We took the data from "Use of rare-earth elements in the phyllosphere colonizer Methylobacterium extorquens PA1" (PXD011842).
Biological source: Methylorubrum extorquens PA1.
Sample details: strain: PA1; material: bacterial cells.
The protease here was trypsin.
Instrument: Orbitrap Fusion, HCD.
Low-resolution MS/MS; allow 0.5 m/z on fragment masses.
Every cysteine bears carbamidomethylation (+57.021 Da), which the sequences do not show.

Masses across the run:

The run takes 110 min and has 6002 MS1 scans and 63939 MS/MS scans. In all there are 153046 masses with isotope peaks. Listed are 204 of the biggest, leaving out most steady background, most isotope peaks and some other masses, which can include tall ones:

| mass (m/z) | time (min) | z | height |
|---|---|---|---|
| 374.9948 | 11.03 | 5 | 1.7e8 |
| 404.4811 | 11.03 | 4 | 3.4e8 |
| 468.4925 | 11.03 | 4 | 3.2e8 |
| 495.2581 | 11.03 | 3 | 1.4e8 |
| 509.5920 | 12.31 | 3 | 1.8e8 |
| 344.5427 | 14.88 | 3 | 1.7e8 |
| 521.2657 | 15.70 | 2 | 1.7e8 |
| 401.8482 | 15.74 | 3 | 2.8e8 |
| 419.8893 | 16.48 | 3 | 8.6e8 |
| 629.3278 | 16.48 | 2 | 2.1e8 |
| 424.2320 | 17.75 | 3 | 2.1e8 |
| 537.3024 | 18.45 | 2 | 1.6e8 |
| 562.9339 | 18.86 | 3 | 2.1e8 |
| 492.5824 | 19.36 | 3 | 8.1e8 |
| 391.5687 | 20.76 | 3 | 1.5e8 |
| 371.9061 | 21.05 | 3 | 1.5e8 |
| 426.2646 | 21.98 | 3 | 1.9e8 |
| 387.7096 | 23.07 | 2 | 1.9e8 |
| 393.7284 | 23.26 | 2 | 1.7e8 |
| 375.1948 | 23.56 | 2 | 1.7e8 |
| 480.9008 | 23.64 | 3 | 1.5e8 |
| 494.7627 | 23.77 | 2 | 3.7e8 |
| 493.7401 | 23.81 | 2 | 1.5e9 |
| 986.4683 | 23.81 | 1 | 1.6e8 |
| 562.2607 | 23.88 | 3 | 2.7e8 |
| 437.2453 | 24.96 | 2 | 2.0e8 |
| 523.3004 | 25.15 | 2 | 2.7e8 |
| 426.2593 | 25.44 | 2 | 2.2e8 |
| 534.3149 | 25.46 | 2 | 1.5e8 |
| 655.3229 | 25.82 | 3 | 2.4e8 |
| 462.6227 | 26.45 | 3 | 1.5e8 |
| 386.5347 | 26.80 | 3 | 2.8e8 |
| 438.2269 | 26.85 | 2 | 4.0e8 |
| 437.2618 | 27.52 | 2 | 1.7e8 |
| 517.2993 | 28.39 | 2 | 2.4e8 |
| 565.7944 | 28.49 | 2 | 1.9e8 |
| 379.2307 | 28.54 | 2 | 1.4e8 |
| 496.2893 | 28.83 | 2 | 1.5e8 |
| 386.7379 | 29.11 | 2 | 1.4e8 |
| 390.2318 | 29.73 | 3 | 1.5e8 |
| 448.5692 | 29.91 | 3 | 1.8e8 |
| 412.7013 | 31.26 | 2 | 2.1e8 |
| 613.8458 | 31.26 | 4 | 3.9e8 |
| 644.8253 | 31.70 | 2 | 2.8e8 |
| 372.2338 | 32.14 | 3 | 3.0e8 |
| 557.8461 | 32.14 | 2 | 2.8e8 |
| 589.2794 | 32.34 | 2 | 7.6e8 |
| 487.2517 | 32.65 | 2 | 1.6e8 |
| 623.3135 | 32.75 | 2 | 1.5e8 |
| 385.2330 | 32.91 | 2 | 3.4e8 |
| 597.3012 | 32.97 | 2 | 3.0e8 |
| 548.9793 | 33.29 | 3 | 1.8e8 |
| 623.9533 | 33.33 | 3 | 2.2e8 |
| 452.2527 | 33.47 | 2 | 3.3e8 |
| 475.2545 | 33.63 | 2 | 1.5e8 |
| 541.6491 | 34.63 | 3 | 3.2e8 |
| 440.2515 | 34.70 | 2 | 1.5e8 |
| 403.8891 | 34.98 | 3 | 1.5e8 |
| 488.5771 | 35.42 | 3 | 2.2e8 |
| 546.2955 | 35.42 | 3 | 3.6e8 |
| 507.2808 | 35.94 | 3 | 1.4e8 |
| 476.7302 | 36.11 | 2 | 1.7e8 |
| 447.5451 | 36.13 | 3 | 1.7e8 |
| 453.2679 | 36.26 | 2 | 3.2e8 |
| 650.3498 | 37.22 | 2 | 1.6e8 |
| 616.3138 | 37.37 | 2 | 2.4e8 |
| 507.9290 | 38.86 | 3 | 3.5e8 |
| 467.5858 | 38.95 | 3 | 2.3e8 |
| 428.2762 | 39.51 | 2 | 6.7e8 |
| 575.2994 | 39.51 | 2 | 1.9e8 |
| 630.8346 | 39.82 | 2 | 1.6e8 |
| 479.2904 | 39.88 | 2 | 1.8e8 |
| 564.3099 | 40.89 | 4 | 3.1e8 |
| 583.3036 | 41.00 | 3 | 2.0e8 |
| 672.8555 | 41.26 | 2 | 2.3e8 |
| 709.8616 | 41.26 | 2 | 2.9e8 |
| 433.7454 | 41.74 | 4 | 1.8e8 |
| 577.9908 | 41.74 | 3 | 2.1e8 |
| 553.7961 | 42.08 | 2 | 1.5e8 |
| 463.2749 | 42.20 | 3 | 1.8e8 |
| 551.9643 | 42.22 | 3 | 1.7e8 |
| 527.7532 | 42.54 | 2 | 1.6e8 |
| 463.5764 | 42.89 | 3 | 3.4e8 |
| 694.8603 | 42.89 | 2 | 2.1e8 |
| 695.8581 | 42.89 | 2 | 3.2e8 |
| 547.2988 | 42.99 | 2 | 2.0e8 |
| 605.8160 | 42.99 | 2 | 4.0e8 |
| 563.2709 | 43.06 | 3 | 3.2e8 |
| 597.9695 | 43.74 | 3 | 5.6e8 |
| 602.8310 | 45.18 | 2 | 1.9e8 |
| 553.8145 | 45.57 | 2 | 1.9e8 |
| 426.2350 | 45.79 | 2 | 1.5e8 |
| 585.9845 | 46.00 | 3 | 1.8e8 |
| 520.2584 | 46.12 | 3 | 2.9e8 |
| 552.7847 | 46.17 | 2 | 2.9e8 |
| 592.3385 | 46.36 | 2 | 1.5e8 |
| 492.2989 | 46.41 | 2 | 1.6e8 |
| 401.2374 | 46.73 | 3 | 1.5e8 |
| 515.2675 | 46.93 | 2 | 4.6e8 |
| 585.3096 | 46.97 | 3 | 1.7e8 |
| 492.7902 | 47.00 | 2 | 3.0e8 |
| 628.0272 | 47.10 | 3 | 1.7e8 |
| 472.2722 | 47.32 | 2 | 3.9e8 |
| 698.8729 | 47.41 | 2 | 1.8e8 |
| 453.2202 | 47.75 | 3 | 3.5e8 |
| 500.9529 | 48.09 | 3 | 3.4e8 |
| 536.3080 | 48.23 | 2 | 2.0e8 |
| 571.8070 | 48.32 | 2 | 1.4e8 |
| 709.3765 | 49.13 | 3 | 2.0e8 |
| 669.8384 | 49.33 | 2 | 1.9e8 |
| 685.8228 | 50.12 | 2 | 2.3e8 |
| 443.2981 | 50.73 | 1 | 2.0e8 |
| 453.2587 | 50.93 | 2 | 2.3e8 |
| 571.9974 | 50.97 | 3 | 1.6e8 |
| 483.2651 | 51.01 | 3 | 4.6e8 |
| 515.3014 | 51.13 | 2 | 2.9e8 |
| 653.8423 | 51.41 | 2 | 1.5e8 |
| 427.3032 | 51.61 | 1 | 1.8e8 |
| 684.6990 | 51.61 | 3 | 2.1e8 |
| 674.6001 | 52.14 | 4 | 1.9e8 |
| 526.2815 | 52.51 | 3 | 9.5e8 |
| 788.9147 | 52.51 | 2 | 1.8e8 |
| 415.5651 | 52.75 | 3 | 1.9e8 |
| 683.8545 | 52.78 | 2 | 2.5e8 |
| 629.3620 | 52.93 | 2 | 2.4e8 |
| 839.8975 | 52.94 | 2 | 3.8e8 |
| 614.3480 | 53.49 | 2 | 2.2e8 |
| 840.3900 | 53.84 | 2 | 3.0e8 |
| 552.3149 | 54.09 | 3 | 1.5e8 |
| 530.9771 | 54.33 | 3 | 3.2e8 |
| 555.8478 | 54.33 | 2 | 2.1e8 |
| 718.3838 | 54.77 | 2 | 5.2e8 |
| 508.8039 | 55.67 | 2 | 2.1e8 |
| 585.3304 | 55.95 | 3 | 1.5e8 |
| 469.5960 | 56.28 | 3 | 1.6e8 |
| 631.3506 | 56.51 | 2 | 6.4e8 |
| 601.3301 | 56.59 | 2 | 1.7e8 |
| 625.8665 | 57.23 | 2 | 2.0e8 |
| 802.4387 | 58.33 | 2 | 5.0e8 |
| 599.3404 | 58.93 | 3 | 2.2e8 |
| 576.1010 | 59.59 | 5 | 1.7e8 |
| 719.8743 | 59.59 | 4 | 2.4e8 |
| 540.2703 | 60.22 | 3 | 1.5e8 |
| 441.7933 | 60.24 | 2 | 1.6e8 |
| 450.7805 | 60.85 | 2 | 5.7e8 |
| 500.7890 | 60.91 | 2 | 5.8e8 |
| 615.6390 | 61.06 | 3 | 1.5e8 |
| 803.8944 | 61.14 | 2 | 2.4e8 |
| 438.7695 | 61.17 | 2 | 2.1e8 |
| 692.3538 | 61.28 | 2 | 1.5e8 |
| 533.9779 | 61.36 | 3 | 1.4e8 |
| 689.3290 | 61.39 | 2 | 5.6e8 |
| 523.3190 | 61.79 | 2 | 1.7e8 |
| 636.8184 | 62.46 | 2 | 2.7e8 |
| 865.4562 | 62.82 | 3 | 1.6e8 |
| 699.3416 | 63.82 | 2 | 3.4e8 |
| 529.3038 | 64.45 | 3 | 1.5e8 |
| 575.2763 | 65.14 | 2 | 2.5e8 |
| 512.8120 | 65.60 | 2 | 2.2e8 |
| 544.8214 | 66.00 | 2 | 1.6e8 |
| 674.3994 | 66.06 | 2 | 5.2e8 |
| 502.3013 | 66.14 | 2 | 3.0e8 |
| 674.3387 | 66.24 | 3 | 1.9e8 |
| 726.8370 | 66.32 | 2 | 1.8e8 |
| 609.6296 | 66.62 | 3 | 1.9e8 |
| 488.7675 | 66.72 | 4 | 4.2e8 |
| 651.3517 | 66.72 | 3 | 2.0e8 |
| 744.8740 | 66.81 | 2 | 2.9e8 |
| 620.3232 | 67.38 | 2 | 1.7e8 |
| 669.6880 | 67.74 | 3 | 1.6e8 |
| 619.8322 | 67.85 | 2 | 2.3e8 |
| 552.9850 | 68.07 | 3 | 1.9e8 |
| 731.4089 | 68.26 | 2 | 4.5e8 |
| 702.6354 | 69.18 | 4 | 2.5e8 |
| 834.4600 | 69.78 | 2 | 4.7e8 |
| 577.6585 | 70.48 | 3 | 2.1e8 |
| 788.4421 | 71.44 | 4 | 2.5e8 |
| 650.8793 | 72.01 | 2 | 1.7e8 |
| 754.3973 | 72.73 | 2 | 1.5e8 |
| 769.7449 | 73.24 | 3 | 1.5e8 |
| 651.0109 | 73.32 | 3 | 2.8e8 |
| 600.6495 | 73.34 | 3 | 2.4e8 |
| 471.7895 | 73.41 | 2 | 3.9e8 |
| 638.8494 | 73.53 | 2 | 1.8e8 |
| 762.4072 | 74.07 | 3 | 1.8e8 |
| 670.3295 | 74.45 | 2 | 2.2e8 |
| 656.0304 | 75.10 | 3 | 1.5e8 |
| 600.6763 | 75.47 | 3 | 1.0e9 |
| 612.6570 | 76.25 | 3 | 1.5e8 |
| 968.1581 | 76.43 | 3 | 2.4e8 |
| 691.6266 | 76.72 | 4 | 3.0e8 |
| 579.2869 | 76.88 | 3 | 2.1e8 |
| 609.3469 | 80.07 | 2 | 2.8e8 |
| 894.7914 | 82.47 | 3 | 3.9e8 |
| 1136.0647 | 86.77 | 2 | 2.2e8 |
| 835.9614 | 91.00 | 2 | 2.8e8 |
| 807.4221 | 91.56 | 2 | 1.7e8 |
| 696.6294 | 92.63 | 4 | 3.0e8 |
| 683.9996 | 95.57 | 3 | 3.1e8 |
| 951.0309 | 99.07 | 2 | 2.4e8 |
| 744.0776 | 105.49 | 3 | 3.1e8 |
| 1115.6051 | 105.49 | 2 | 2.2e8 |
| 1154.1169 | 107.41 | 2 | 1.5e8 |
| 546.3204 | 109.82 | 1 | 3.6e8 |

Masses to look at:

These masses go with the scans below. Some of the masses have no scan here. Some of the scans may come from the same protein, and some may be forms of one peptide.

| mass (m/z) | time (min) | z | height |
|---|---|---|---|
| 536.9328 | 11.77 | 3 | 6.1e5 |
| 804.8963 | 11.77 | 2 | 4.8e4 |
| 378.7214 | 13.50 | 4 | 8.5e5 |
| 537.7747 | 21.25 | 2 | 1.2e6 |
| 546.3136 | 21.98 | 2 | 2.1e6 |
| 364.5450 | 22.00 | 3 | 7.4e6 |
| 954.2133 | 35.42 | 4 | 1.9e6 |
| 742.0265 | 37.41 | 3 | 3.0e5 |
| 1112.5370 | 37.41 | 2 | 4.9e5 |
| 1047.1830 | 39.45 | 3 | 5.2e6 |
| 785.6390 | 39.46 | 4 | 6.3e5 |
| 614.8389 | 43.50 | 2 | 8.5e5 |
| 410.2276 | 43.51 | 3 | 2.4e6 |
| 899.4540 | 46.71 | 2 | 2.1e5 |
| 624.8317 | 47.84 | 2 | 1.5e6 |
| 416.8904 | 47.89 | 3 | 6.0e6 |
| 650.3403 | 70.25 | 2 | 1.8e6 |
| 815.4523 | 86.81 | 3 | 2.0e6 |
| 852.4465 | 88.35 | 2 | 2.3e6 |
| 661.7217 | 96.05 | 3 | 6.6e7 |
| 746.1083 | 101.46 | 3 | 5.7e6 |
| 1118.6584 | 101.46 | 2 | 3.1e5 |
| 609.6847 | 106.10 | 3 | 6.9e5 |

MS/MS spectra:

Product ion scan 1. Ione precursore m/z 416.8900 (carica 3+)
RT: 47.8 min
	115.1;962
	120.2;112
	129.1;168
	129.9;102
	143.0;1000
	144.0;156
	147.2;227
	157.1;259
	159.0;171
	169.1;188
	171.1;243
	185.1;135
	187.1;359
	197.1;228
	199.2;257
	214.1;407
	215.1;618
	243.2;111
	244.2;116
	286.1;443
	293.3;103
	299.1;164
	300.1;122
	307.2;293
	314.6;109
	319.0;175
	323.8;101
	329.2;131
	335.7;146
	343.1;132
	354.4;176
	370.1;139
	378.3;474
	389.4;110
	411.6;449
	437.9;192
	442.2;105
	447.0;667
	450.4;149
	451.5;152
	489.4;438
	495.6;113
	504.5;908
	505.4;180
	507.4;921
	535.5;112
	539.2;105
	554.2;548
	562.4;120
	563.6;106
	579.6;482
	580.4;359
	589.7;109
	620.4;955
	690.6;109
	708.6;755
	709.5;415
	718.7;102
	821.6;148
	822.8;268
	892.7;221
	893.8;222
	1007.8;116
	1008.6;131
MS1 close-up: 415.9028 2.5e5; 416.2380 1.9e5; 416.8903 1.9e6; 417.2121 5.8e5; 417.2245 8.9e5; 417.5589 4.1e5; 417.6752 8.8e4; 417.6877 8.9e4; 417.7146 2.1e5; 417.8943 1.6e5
Identified fragments: 147.2 (y1 +K), 450.4 (y3 +RF), 579.6 (y4 +E), 708.6 (y5 +E), 821.6 (y6 +L), 411.6 (y6 2+), 892.7 (y7 +A), 447.0 (y7 2+), 1007.8 (y8 +D), 504.5 (y8 2+), 554.2 (y9 2+ +V), 589.7 (y10 2+ +A), 143.0 (b2 +AA), 215.1 (b5 2+ +VDA), 335.7 (b7 2+ +LE), 562.4 (y4-NH3), 115.1 (a2), 214.1 (a3), 120.2 (F immonium), 709.5 (y5 iso1)
Leading candidate: AAVDALEERFK
Conf.: 99%
Other possibilities: nothing close

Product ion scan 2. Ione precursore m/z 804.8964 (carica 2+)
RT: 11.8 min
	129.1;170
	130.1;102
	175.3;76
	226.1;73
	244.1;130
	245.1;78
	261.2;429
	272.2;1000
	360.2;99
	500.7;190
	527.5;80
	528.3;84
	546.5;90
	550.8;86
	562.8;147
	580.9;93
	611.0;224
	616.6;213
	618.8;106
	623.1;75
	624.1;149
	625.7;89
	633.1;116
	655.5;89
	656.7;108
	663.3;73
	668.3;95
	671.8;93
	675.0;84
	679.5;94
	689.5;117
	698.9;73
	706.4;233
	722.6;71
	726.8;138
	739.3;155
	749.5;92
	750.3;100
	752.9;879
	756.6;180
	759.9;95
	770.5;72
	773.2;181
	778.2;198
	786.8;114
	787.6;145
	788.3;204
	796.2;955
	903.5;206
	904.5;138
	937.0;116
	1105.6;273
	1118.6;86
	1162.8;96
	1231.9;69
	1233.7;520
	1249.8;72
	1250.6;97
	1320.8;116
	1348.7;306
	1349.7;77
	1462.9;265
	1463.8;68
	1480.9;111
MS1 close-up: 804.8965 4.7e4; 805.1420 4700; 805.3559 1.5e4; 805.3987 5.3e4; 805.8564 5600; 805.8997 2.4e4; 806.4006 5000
Identified fragments: 261.2 (y2 +NK), 360.2 (y3 +V), 706.4 (y7), 633.1 (y12 2+), 903.5 (b8), 1105.6 (b10 +TT), 1249.8 (b12 +GS), 1348.7 (b13 +V), 675.0 (b13 2+), 1462.9 (b14 +N), 129.1 (y1-H2O), 244.1 (y2-NH3), 796.2 (precursor-H2O 2+), 904.5 (b8 iso1), 1349.7 (b13 iso1), 1463.8 (b14 iso1)
Leading candidate: SQESSREVTTGSVNK
Conf.: 99%
Other possibilities: nothing close

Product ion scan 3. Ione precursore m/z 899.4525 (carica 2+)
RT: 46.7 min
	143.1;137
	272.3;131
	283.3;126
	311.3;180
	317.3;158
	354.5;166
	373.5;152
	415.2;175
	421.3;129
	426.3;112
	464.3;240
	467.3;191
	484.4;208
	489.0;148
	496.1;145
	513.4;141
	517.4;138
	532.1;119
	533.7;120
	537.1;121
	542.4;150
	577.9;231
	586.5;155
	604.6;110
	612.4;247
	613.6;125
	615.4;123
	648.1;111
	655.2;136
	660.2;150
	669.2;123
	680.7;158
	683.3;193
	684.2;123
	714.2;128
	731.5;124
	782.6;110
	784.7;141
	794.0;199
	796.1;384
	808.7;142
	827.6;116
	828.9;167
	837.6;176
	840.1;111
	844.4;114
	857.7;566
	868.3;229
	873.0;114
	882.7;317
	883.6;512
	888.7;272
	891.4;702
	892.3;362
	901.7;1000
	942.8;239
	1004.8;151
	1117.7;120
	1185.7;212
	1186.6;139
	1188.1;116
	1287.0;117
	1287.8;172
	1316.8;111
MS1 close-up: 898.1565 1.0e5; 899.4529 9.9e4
Identified fragments: -
Leading candidate: unidentified

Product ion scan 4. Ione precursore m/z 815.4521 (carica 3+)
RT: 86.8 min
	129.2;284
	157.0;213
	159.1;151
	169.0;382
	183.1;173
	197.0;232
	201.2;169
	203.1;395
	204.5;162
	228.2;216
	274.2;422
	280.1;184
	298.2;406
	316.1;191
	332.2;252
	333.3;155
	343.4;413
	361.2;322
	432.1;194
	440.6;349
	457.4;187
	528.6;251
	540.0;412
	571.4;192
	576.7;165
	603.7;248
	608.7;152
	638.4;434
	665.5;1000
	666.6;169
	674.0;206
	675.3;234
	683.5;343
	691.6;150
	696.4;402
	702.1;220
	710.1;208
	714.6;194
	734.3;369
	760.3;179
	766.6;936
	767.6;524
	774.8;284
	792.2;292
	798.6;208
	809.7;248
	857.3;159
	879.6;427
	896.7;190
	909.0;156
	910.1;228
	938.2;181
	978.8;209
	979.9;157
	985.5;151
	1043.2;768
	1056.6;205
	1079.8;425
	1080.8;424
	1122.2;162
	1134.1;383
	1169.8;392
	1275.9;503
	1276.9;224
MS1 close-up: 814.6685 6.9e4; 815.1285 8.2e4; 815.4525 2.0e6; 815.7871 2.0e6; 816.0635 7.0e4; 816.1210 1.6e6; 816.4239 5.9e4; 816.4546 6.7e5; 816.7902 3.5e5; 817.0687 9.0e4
Identified fragments: 332.2 (y4), 665.5 (y7 +GYL), 766.6 (y8 +T), 879.6 (y9 +L), 440.6 (y9 2+), 978.8 (y10 +V), 1079.8 (y11 +T), 1275.9 (y13 +PV), 638.4 (y13 2+), 203.1 (b2 +SD), 274.2 (b3 +A), 361.2 (b4 +S), 571.4 (b6 +PL), 1056.6 (b11), 1169.8 (b12 +I), 683.5 (b14 2+ +PV), 734.3 (b15 2+ +T), 910.1 (b19-H2O 2+), 809.7 (precursor-H2O 3+), 666.6 (y7 iso1), 767.6 (y8 iso1), 979.9 (y10 iso1), 1276.9 (y13 iso1)
Leading candidate: SDASPLAASQKIPVTVLTGYLGAGK
Conf.: 99%
Other possibilities: nothing close

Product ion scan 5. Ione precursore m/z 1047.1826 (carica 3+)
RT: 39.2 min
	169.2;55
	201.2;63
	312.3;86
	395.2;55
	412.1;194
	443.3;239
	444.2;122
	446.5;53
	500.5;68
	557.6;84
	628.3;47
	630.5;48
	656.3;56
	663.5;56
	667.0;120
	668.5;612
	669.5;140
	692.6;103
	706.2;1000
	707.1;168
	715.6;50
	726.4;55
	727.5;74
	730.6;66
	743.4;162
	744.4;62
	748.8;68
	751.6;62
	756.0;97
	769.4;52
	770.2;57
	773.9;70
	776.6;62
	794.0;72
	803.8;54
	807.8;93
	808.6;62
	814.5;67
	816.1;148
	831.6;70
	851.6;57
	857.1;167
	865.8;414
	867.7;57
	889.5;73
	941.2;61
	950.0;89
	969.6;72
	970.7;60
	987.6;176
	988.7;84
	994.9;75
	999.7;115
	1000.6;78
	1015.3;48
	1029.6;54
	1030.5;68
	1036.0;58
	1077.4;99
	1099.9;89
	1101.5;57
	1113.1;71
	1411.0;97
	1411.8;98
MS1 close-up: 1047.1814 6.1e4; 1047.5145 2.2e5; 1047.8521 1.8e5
Identified fragments: 443.3 (y4), 668.5 (y6 +PQ), 831.6 (y7 +Y), 999.7 (y9 +PA), 500.5 (y9 2+), 557.6 (y10 2+ +N), 706.2 (y13 2+ +PAE), 1077.4 (y21 2+), 987.6 (b10), 730.6 (b15 2+), 816.1 (b17 2+ +GN), 865.8 (b18 2+ +V), 950.0 (b20 2+ +PA), 814.5 (y7-NH3), 312.3 (b3-H2O), 656.3 (b7-H2O), 969.6 (b10-H2O), 201.2 (a2), 669.5 (y6 iso1), 988.7 (b10 iso1), 1000.6 (y9 iso1)
Leading candidate: EVTTGSVNKAPSSNSGNVPAENPAYPQPAQK
Conf.: 90%
Other possibilities: nothing close

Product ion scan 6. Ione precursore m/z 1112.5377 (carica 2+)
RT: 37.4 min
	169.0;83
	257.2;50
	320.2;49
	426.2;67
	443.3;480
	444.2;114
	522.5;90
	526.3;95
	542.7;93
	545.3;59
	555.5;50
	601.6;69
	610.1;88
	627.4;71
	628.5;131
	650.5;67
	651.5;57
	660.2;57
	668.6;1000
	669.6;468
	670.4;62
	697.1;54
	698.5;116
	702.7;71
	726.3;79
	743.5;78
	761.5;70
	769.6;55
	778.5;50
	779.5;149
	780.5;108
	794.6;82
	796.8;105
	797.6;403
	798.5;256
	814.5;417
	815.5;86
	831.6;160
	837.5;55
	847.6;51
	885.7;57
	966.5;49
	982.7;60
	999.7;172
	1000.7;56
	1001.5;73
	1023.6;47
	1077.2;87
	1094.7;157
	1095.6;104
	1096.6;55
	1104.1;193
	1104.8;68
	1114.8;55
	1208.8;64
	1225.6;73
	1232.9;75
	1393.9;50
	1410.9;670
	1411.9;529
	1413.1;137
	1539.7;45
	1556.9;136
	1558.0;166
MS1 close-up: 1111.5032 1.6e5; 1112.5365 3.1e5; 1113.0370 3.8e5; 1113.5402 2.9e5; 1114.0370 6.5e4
Compared with scan 5, the neutral mass is about 915.47 Da lighter. Recurring here: that scan's y4, y6, y7, y9 and y21 2+.
Identified fragments: 443.3 (y4), 668.6 (y6 +PQ), 831.6 (y7 +Y), 999.7 (y9 +PA), 1410.9 (y13), 1077.2 (y21 2+), 169.0 (b2 +AP), 601.6 (b7), 814.5 (b9 +NV), 1225.6 (b13), 1556.9 (b16 +PAY), 257.2 (y2-H2O), 650.5 (y6-H2O), 885.7 (y8-NH3), 526.3 (b6-H2O), 698.5 (b8-NH3), 797.6 (b9-NH3), 1094.7 (b12-NH3), 1208.8 (b13-NH3), 1539.7 (b16-NH3), 444.2 (y4 iso1), 669.6 (y6 iso1), 798.5 (b9-NH3 iso1), 815.5 (b9 iso1), 1000.7 (y9 iso1), 1095.6 (b12-NH3 iso1), 1411.9 (y13 iso1)
Leading candidate: APSSNSGNVPAENPAYPQPAQK
Conf.: 90%
Other possibilities: nothing close

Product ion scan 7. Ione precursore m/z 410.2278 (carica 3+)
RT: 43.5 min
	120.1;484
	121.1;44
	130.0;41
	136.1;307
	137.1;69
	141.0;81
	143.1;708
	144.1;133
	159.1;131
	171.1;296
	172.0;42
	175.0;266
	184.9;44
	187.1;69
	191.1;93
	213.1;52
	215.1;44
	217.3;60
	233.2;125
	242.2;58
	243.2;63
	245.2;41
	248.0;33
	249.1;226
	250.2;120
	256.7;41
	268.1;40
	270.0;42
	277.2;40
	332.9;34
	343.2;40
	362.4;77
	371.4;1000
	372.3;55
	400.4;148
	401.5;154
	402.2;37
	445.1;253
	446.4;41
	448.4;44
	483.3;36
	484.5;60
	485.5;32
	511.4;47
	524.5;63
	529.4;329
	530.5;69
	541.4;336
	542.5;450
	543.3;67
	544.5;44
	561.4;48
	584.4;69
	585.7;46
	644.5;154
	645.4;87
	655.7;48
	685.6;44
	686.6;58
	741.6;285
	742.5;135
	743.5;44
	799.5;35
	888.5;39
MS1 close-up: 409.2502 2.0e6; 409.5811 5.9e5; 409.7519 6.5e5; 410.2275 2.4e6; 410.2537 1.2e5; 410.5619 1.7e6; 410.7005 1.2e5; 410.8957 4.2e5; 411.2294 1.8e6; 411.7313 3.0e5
Identified fragments: 175.0 (y1 +R), 400.4 (y3 +PK), 529.4 (y4 +E), 644.5 (y5 +D), 741.6 (y6 +P), 371.4 (y6 2+), 888.5 (y7 +F), 445.1 (y7 2+), 171.1 (b2 +GI), 511.4 (y4-H2O), 143.1 (a2), 120.1 (F immonium), 530.5 (y4 iso1), 742.5 (y6 iso1)
Leading candidate: GIVAFPDEPKR
Conf.: 99%
Other possibilities: nothing close

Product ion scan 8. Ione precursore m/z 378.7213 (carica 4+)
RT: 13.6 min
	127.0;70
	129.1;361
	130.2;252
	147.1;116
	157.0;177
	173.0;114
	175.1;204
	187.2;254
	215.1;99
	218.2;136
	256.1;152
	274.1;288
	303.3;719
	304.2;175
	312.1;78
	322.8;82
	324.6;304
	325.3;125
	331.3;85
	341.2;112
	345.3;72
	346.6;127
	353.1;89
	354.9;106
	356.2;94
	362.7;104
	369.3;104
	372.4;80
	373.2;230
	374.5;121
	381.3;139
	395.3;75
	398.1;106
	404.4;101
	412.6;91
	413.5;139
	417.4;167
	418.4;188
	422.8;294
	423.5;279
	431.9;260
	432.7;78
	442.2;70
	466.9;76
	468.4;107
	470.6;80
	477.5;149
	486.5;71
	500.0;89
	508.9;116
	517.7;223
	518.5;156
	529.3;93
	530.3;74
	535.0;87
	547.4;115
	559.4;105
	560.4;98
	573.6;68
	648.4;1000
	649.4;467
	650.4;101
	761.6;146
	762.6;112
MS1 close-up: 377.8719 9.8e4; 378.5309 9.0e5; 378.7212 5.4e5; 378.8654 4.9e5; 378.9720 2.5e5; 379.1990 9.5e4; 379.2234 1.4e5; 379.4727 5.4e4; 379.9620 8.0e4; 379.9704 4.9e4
Identified fragments: -
Leading candidate: unknown

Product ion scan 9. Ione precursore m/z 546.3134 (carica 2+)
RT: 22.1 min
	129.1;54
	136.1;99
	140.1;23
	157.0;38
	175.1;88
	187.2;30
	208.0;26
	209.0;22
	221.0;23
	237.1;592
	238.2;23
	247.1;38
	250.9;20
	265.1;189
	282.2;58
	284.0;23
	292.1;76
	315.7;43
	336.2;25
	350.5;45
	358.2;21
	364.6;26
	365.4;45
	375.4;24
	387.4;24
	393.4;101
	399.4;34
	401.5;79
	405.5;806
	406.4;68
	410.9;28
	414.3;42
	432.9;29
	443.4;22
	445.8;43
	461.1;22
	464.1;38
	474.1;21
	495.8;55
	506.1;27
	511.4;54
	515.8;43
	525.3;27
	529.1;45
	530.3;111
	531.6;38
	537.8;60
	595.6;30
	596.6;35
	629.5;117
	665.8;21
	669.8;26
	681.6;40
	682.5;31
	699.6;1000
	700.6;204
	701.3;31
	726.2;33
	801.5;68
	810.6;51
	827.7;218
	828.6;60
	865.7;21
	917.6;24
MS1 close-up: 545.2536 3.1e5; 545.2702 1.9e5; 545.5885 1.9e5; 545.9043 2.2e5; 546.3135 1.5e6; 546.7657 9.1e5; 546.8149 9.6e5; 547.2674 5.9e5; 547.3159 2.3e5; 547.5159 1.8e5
Identified fragments: 175.1 (y1 +R), 387.4 (y3 +LV), 699.6 (y6 +PSK), 827.7 (y7 +Q), 265.1 (b2 +TY), 393.4 (b3 +Q), 917.6 (b8), 681.6 (y6-H2O), 810.6 (y7-NH3), 405.5 (y7-H2O 2+), 375.4 (b3-H2O), 801.5 (b7-NH3), 237.1 (a2), 365.4 (a3), 136.1 (Y immonium), 700.6 (y6 iso1), 828.6 (y7 iso1)
Leading candidate: TYQPSKLVR
Conf.: 99%
Other possibilities: nothing close

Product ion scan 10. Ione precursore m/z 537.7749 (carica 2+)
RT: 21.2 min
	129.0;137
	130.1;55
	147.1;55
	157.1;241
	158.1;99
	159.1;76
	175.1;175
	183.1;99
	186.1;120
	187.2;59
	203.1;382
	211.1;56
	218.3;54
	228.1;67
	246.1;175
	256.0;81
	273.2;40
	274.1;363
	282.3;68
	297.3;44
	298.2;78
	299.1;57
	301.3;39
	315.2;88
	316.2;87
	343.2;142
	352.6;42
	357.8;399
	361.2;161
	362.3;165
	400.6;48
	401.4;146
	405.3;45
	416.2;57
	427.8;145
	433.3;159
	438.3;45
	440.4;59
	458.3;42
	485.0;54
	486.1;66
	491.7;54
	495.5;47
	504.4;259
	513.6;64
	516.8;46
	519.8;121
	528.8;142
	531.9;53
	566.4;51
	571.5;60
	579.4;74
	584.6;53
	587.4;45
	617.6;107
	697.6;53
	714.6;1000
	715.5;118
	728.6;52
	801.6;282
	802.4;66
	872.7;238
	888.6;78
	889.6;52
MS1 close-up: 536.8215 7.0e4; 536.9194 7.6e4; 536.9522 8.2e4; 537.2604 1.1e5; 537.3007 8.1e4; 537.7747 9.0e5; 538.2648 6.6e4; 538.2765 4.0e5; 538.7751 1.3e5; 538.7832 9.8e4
Compared with scan 4, the neutral mass is about 1369.80 Da lighter. Shared peaks include that scan's b2, b3, b4 and b6.
Identified fragments: 147.1 (y1 +K), 362.3 (y3 +SQ), 433.3 (y4 +A), 504.4 (y5 +A), 617.6 (y6 +L), 714.6 (y7 +P), 357.8 (y7 2+), 801.6 (y8 +S), 401.4 (y8 2+), 872.7 (y9 +A), 203.1 (b2 +SD), 274.1 (b3 +A), 361.2 (b4 +S), 458.3 (b5 +P), 571.5 (b6 +L), 256.0 (b3-H2O), 343.2 (b4-H2O), 440.4 (b5-H2O), 175.1 (a2), 246.1 (a3), 528.8 (precursor-H2O 2+), 715.5 (y7 iso1)
Leading candidate: SDASPLAASQK
Conf.: 99%
Other possibilities: nothing close

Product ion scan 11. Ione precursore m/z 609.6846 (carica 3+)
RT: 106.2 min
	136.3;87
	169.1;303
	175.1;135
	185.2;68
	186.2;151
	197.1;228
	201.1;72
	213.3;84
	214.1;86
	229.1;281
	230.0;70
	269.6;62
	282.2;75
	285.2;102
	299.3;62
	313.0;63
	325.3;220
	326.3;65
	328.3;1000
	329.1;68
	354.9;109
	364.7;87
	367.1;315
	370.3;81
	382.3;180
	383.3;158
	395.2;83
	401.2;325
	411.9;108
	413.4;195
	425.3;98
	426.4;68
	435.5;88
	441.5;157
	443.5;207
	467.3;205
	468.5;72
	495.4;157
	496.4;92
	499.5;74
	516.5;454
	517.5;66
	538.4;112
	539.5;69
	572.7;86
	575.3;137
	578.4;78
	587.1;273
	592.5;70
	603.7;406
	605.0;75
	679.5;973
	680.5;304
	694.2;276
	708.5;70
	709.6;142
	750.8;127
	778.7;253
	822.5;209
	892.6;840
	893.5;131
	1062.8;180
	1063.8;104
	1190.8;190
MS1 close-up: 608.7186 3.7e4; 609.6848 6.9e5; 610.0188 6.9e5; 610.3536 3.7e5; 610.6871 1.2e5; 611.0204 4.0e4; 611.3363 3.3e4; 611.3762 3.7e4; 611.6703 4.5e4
Identified fragments: 516.5 (y4), 679.5 (y5 +Y), 778.7 (y6 +V), 892.6 (y7 +N), 1062.8 (y9 +GI), 1190.8 (y10 +Q), 694.2 (y12 2+ +PV), 750.8 (y13 2+ +L), 328.3 (b3 +IDV), 441.5 (b4 +L), 538.4 (b5 +P), 822.5 (b8 +VQG), 411.9 (b8 2+), 575.3 (b11 2+ +INV), 499.5 (y4-NH3), 587.1 (y10-H2O 2+), 136.3 (Y immonium), 517.5 (y4 iso1), 680.5 (y5 iso1), 893.5 (y7 iso1), 1063.8 (y9 iso1)
Leading candidate: IDVLPVQGINVYDILR
Conf.: 99%
Other possibilities: nothing close

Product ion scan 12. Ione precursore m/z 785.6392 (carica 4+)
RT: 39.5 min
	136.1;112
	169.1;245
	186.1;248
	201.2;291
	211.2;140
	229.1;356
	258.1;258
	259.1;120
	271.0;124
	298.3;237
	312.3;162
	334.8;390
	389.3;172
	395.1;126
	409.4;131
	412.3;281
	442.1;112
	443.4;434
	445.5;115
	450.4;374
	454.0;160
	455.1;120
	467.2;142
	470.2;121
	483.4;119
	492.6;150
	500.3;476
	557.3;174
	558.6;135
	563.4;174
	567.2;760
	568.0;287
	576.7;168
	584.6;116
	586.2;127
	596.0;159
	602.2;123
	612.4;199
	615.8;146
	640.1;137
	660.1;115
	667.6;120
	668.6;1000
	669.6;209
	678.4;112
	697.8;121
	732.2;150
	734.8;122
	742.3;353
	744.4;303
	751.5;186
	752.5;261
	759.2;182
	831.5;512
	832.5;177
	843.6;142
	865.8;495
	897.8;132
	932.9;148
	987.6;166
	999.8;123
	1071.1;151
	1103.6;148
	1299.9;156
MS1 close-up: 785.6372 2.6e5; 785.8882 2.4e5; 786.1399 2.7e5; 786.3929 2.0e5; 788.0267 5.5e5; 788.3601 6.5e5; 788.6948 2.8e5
The same neutral mass as scan 5, in a different charge state and at about the same time. Recurring here: that scan's b10, b18 2+, y4, y6, y7, y9 and y9 2+.
Identified fragments: 443.4 (y4), 668.6 (y6 +PQ), 334.8 (y6 2+), 831.5 (y7 +Y), 999.8 (y9 +PA), 500.3 (y9 2+), 229.1 (b2 +EV), 987.6 (b10), 759.2 (b16 2+), 865.8 (b18 2+ +NV), 1071.1 (b22 2+), 211.2 (b2-H2O), 312.3 (b3-H2O), 470.2 (b5-H2O), 201.2 (a2), 557.3 (b6-H2O or y10 2+), 136.1 (Y immonium), 669.6 (y6 iso1), 832.5 (y7 iso1)
Leading candidate: EVTTGSVNKAPSSNSGNVPAENPAYPQPAQK
Conf.: 90%
Other possibilities: nothing close

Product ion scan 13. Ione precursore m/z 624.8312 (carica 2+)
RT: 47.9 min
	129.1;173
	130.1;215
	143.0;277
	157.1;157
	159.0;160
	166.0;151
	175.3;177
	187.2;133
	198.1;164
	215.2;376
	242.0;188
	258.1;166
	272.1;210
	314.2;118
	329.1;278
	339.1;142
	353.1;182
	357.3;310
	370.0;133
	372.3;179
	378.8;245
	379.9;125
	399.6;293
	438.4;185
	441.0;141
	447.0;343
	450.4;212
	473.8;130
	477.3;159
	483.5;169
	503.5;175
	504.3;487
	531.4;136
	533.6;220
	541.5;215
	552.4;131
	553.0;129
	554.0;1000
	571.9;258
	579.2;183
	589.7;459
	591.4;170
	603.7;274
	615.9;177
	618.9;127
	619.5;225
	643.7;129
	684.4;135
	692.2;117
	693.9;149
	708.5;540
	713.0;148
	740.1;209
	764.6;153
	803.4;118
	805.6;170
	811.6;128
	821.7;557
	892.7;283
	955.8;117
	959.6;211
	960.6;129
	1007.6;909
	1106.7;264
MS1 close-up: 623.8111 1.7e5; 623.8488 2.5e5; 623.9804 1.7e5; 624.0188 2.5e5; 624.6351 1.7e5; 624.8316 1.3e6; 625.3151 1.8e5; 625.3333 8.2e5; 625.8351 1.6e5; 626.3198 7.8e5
The same neutral mass as scan 1, in a different charge state and at about the same time. Recurring here: that scan's y5, y6, y7, y7 2+, y8, y8 2+, y9 2+ and y10 2+.
Identified fragments: 450.4 (y3 +RFK), 708.5 (y5 +EE), 821.7 (y6 +L), 892.7 (y7 +A), 447.0 (y7 2+), 1007.6 (y8 +D), 504.3 (y8 2+), 1106.7 (y9 +V), 554.0 (y9 2+), 589.7 (y10 2+ +A), 357.3 (b4), 541.5 (b6 +AL), 129.1 (y1-H2O), 615.9 (precursor-H2O 2+)
Leading candidate: AAVDALEERFK
Conf.: 99%
Other possibilities: nothing close

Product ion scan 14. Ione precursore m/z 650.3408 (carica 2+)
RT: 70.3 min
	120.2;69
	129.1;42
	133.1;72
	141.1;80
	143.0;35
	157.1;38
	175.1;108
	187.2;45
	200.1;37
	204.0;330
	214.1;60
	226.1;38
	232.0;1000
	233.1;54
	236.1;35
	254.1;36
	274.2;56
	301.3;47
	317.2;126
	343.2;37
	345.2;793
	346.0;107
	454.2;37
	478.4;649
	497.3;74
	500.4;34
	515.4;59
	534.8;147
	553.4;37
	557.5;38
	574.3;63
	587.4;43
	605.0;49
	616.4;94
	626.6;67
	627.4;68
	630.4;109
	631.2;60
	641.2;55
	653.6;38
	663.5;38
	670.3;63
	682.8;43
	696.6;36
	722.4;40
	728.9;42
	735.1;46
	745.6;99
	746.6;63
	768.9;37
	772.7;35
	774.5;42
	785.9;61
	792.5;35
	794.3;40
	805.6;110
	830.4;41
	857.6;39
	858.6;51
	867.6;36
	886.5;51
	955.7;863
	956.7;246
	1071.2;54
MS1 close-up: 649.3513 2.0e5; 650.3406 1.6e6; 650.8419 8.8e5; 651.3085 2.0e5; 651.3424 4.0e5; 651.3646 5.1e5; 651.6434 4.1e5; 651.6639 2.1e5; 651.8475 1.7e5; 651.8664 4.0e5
Identified fragments: 175.1 (y1 +R), 630.4 (y5), 745.6 (y6 +D), 858.6 (y7 +L), 955.7 (y8 +P), 478.4 (y8 2+), 534.8 (y9 2+ +I), 232.0 (b2 +CA), 345.2 (b3 +I), 670.3 (b6 +PLD), 157.1 (y1-H2O), 214.1 (b2-H2O), 133.1 (a1), 204.0 (a2), 317.2 (a3), 956.7 (y8 iso1)
Leading candidate: CAIPLDQVLDR
Conf.: 99%
Other possibilities: nothing close

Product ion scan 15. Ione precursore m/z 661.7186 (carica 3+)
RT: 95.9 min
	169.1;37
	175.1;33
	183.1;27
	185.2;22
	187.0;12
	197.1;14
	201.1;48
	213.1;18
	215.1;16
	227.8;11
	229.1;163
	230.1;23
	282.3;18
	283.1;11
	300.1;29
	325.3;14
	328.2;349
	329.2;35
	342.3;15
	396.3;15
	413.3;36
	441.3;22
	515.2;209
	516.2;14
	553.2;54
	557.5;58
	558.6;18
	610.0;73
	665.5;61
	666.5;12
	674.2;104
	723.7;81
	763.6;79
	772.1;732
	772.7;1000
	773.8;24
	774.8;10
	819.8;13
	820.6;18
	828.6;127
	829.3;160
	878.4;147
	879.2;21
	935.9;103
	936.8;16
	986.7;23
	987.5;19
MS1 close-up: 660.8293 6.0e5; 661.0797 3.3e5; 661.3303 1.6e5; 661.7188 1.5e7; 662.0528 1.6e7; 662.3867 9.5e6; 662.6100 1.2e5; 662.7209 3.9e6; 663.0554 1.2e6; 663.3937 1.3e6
Against scan 11, the neutral mass is about 156.10 Da heavier. The peaks in common include scan 11's b3 and b4. Moved by the same mass, divided by the ion's charge: scan 11's y12 2+ to 772.1 (y13 2+ here), y13 2+ to 828.6 (y14 2+ here).
Identified fragments: 175.1 (y1 +R), 557.5 (y4 +ILR), 610.0 (y10 2+), 674.2 (y11 2+ +Q), 723.7 (y12 2+ +V), 772.1 (y13 2+ +P), 515.2 (y13 3+), 828.6 (y14 2+ +L), 878.4 (y15 2+ +V), 935.9 (y16 2+ +D), 229.1 (b2 +ID), 328.2 (b3 +V), 441.3 (b4 +L), 201.1 (a2), 300.1 (a3), 413.3 (a4), 558.6 (y4 iso1)
Leading candidate: IDVLPVQGINVYDILRR
Conf.: 99%
Other possibilities: nothing close

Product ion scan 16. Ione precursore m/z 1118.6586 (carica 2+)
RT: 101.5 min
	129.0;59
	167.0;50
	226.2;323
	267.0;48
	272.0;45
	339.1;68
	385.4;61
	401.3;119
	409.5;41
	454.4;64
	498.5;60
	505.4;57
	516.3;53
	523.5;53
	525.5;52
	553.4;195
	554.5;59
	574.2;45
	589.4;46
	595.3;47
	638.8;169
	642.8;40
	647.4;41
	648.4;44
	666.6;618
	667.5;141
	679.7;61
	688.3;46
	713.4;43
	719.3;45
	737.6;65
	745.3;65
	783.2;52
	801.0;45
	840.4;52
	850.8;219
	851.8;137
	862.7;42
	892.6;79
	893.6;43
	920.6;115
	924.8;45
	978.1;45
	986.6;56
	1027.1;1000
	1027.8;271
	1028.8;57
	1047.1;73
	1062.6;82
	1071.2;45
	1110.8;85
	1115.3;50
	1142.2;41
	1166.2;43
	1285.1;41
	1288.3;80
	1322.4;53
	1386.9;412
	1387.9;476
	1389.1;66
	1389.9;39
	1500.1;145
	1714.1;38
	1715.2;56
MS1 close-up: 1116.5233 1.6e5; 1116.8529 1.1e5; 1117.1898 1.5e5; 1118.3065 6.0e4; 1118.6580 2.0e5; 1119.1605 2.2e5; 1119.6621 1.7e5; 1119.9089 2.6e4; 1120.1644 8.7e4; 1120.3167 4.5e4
Compared with scan 11, this peptide measures about 409.27 Da heavier. Recurring here: scan 11's y4, y5, y7 and y9. Moved by the same mass: scan 11's b3 to 737.6 (b7 here), b4 to 850.8 (b8 here).
Identified fragments: 401.3 (y3 +ILR), 516.3 (y4 +D), 679.7 (y5 +Y), 892.6 (y7 +NV), 1062.6 (y9 +GI), 1386.9 (y12 +PVQ), 1500.1 (y13 +L), 1714.1 (y15 +DV), 1027.1 (y18 2+ +PKI), 523.5 (b5), 638.8 (b6 +D), 737.6 (b7 +V), 850.8 (b8 +L), 498.5 (y4-H2O), 505.4 (b5-H2O), 851.8 (b8 iso1), 893.6 (y7 iso1)
Leading candidate: AIPKIDVLPVQGINVYDILR
Conf.: 99%
Other possibilities: nothing close

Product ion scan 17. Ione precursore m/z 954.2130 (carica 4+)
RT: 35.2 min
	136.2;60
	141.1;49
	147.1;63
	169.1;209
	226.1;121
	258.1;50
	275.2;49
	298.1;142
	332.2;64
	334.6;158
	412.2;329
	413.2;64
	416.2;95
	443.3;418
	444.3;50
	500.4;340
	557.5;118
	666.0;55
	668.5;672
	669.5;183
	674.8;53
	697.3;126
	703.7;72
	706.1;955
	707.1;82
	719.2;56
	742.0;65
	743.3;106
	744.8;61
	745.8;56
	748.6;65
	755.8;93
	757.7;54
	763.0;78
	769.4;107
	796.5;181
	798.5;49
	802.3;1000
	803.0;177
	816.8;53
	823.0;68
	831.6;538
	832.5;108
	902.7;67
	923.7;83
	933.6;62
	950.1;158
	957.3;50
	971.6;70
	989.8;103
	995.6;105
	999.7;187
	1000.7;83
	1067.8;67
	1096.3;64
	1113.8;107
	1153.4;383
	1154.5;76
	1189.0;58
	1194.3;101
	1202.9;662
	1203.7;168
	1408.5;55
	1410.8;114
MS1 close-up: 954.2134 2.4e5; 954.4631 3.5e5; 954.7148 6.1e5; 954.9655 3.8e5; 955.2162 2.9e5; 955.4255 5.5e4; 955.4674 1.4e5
Relative to scan 12, this peptide measures about 674.30 Da heavier. Shared peaks include that scan's y4, y6, y7, y9 and y9 2+. Moved by the same mass, divided by the ion's charge: that scan's b16 2+ to 1096.3 (b22 2+ here), b18 2+ to 1202.9 (b24 2+ here), b22 2+ to 1408.5 (b28 2+ here).
Identified fragments: 147.1 (y1 +K), 275.2 (y2 +Q), 443.3 (y4 +PA), 668.5 (y6 +PQ), 831.6 (y7 +Y), 416.2 (y7 2+), 902.7 (y8 +A), 999.7 (y9 +P), 500.4 (y9 2+), 1113.8 (y10 +N), 557.5 (y10 2+), 1410.8 (y13 +PAE), 706.1 (y13 2+), 755.8 (y14 2+ +V), 923.7 (b18 2+), 1067.8 (b21 2+ +SNS), 1096.3 (b22 2+ +G), 1153.4 (b23 2+ +N), 769.4 (b23 3+), 1202.9 (b24 2+ +V), 802.3 (b24 3+), 1408.5 (b28 2+), 995.6 (b30 3+ +PA), 950.1 (precursor-H2O 4+), 136.2 (Y immonium), 444.3 (y4 iso1), 669.5 (y6 iso1), 832.5 (y7 iso1), 1000.7 (y9 iso1)
Leading candidate: SQESSREVTTGSVNKAPSSNSGNVPAENPAYPQPAQK
Conf.: 90%
Other possibilities: nothing close

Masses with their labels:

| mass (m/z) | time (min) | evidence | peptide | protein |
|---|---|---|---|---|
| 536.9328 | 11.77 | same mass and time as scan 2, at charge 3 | SQESSREVTTGSVNK | Uncharacterized protein (A0A2N9AUQ4) |
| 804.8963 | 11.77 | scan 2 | SQESSREVTTGSVNK | Uncharacterized protein (A0A2N9AUQ4) |
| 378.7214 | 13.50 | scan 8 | unknown | - |
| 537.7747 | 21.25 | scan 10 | SDASPLAASQK | GTP-binding protein (A0AAX3WMY4) |
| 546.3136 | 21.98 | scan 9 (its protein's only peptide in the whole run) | TYQPSKLVR | rpmH (rests on one peptide) |
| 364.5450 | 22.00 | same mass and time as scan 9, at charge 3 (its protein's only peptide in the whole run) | TYQPSKLVR | rpmH (rests on one peptide) |
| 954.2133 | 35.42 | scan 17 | SQESSREVTTGSVNKAPSSNSGNVPAENPAYPQPAQK | Uncharacterized protein (A0A2N9AUQ4) |
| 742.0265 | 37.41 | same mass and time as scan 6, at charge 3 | APSSNSGNVPAENPAYPQPAQK | Uncharacterized protein (A0A2N9AUQ4) |
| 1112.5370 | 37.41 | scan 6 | APSSNSGNVPAENPAYPQPAQK | Uncharacterized protein (A0A2N9AUQ4) |
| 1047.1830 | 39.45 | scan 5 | EVTTGSVNKAPSSNSGNVPAENPAYPQPAQK | Uncharacterized protein (A0A2N9AUQ4) |
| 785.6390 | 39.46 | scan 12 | EVTTGSVNKAPSSNSGNVPAENPAYPQPAQK | Uncharacterized protein (A0A2N9AUQ4) |
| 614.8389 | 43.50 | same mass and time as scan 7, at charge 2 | GIVAFPDEPKR | GTP-binding protein (A0AAX3WMY4) |
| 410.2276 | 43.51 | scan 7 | GIVAFPDEPKR | GTP-binding protein (A0AAX3WMY4) |
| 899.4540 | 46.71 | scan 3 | unknown | - |
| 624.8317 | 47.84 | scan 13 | AAVDALEERFK | rplD |
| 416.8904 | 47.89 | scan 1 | AAVDALEERFK | rplD |
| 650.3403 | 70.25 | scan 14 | CAIPLDQVLDR | GTP-binding protein (A0AAX3WMY4) |
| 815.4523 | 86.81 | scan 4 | SDASPLAASQKIPVTVLTGYLGAGK | GTP-binding protein (A0AAX3WMY4) |
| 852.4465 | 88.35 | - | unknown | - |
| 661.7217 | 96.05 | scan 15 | IDVLPVQGINVYDILRR | rplD |
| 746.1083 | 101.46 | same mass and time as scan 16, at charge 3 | AIPKIDVLPVQGINVYDILR | rplD |
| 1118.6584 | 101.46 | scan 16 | AIPKIDVLPVQGINVYDILR | rplD |
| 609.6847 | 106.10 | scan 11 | IDVLPVQGINVYDILR | rplD |

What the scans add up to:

- Scans 1, 11, 13, 15 and 16: 4 peptides of Large ribosomal subunit protein uL4 (rplD, A9W4Q2, Methylorubrum extorquens). These scans cover residues 168-188 and 196-206 of its 206 residues.
- Scans 2, 5, 6, 12 and 17: 4 peptides of Uncharacterized protein (TK0001_4459, A0A2N9AUQ4, Methylorubrum extorquens). These scans cover residues 53-89 of its 92 residues.
- Scans 4, 7, 10 and 14: 4 peptides of GTP-binding protein (KEC54_10105, A0AAX3WMY4, Methylorubrum extorquens). These scans cover residues 2-26, 195-205 and 269-279 of its 328 residues.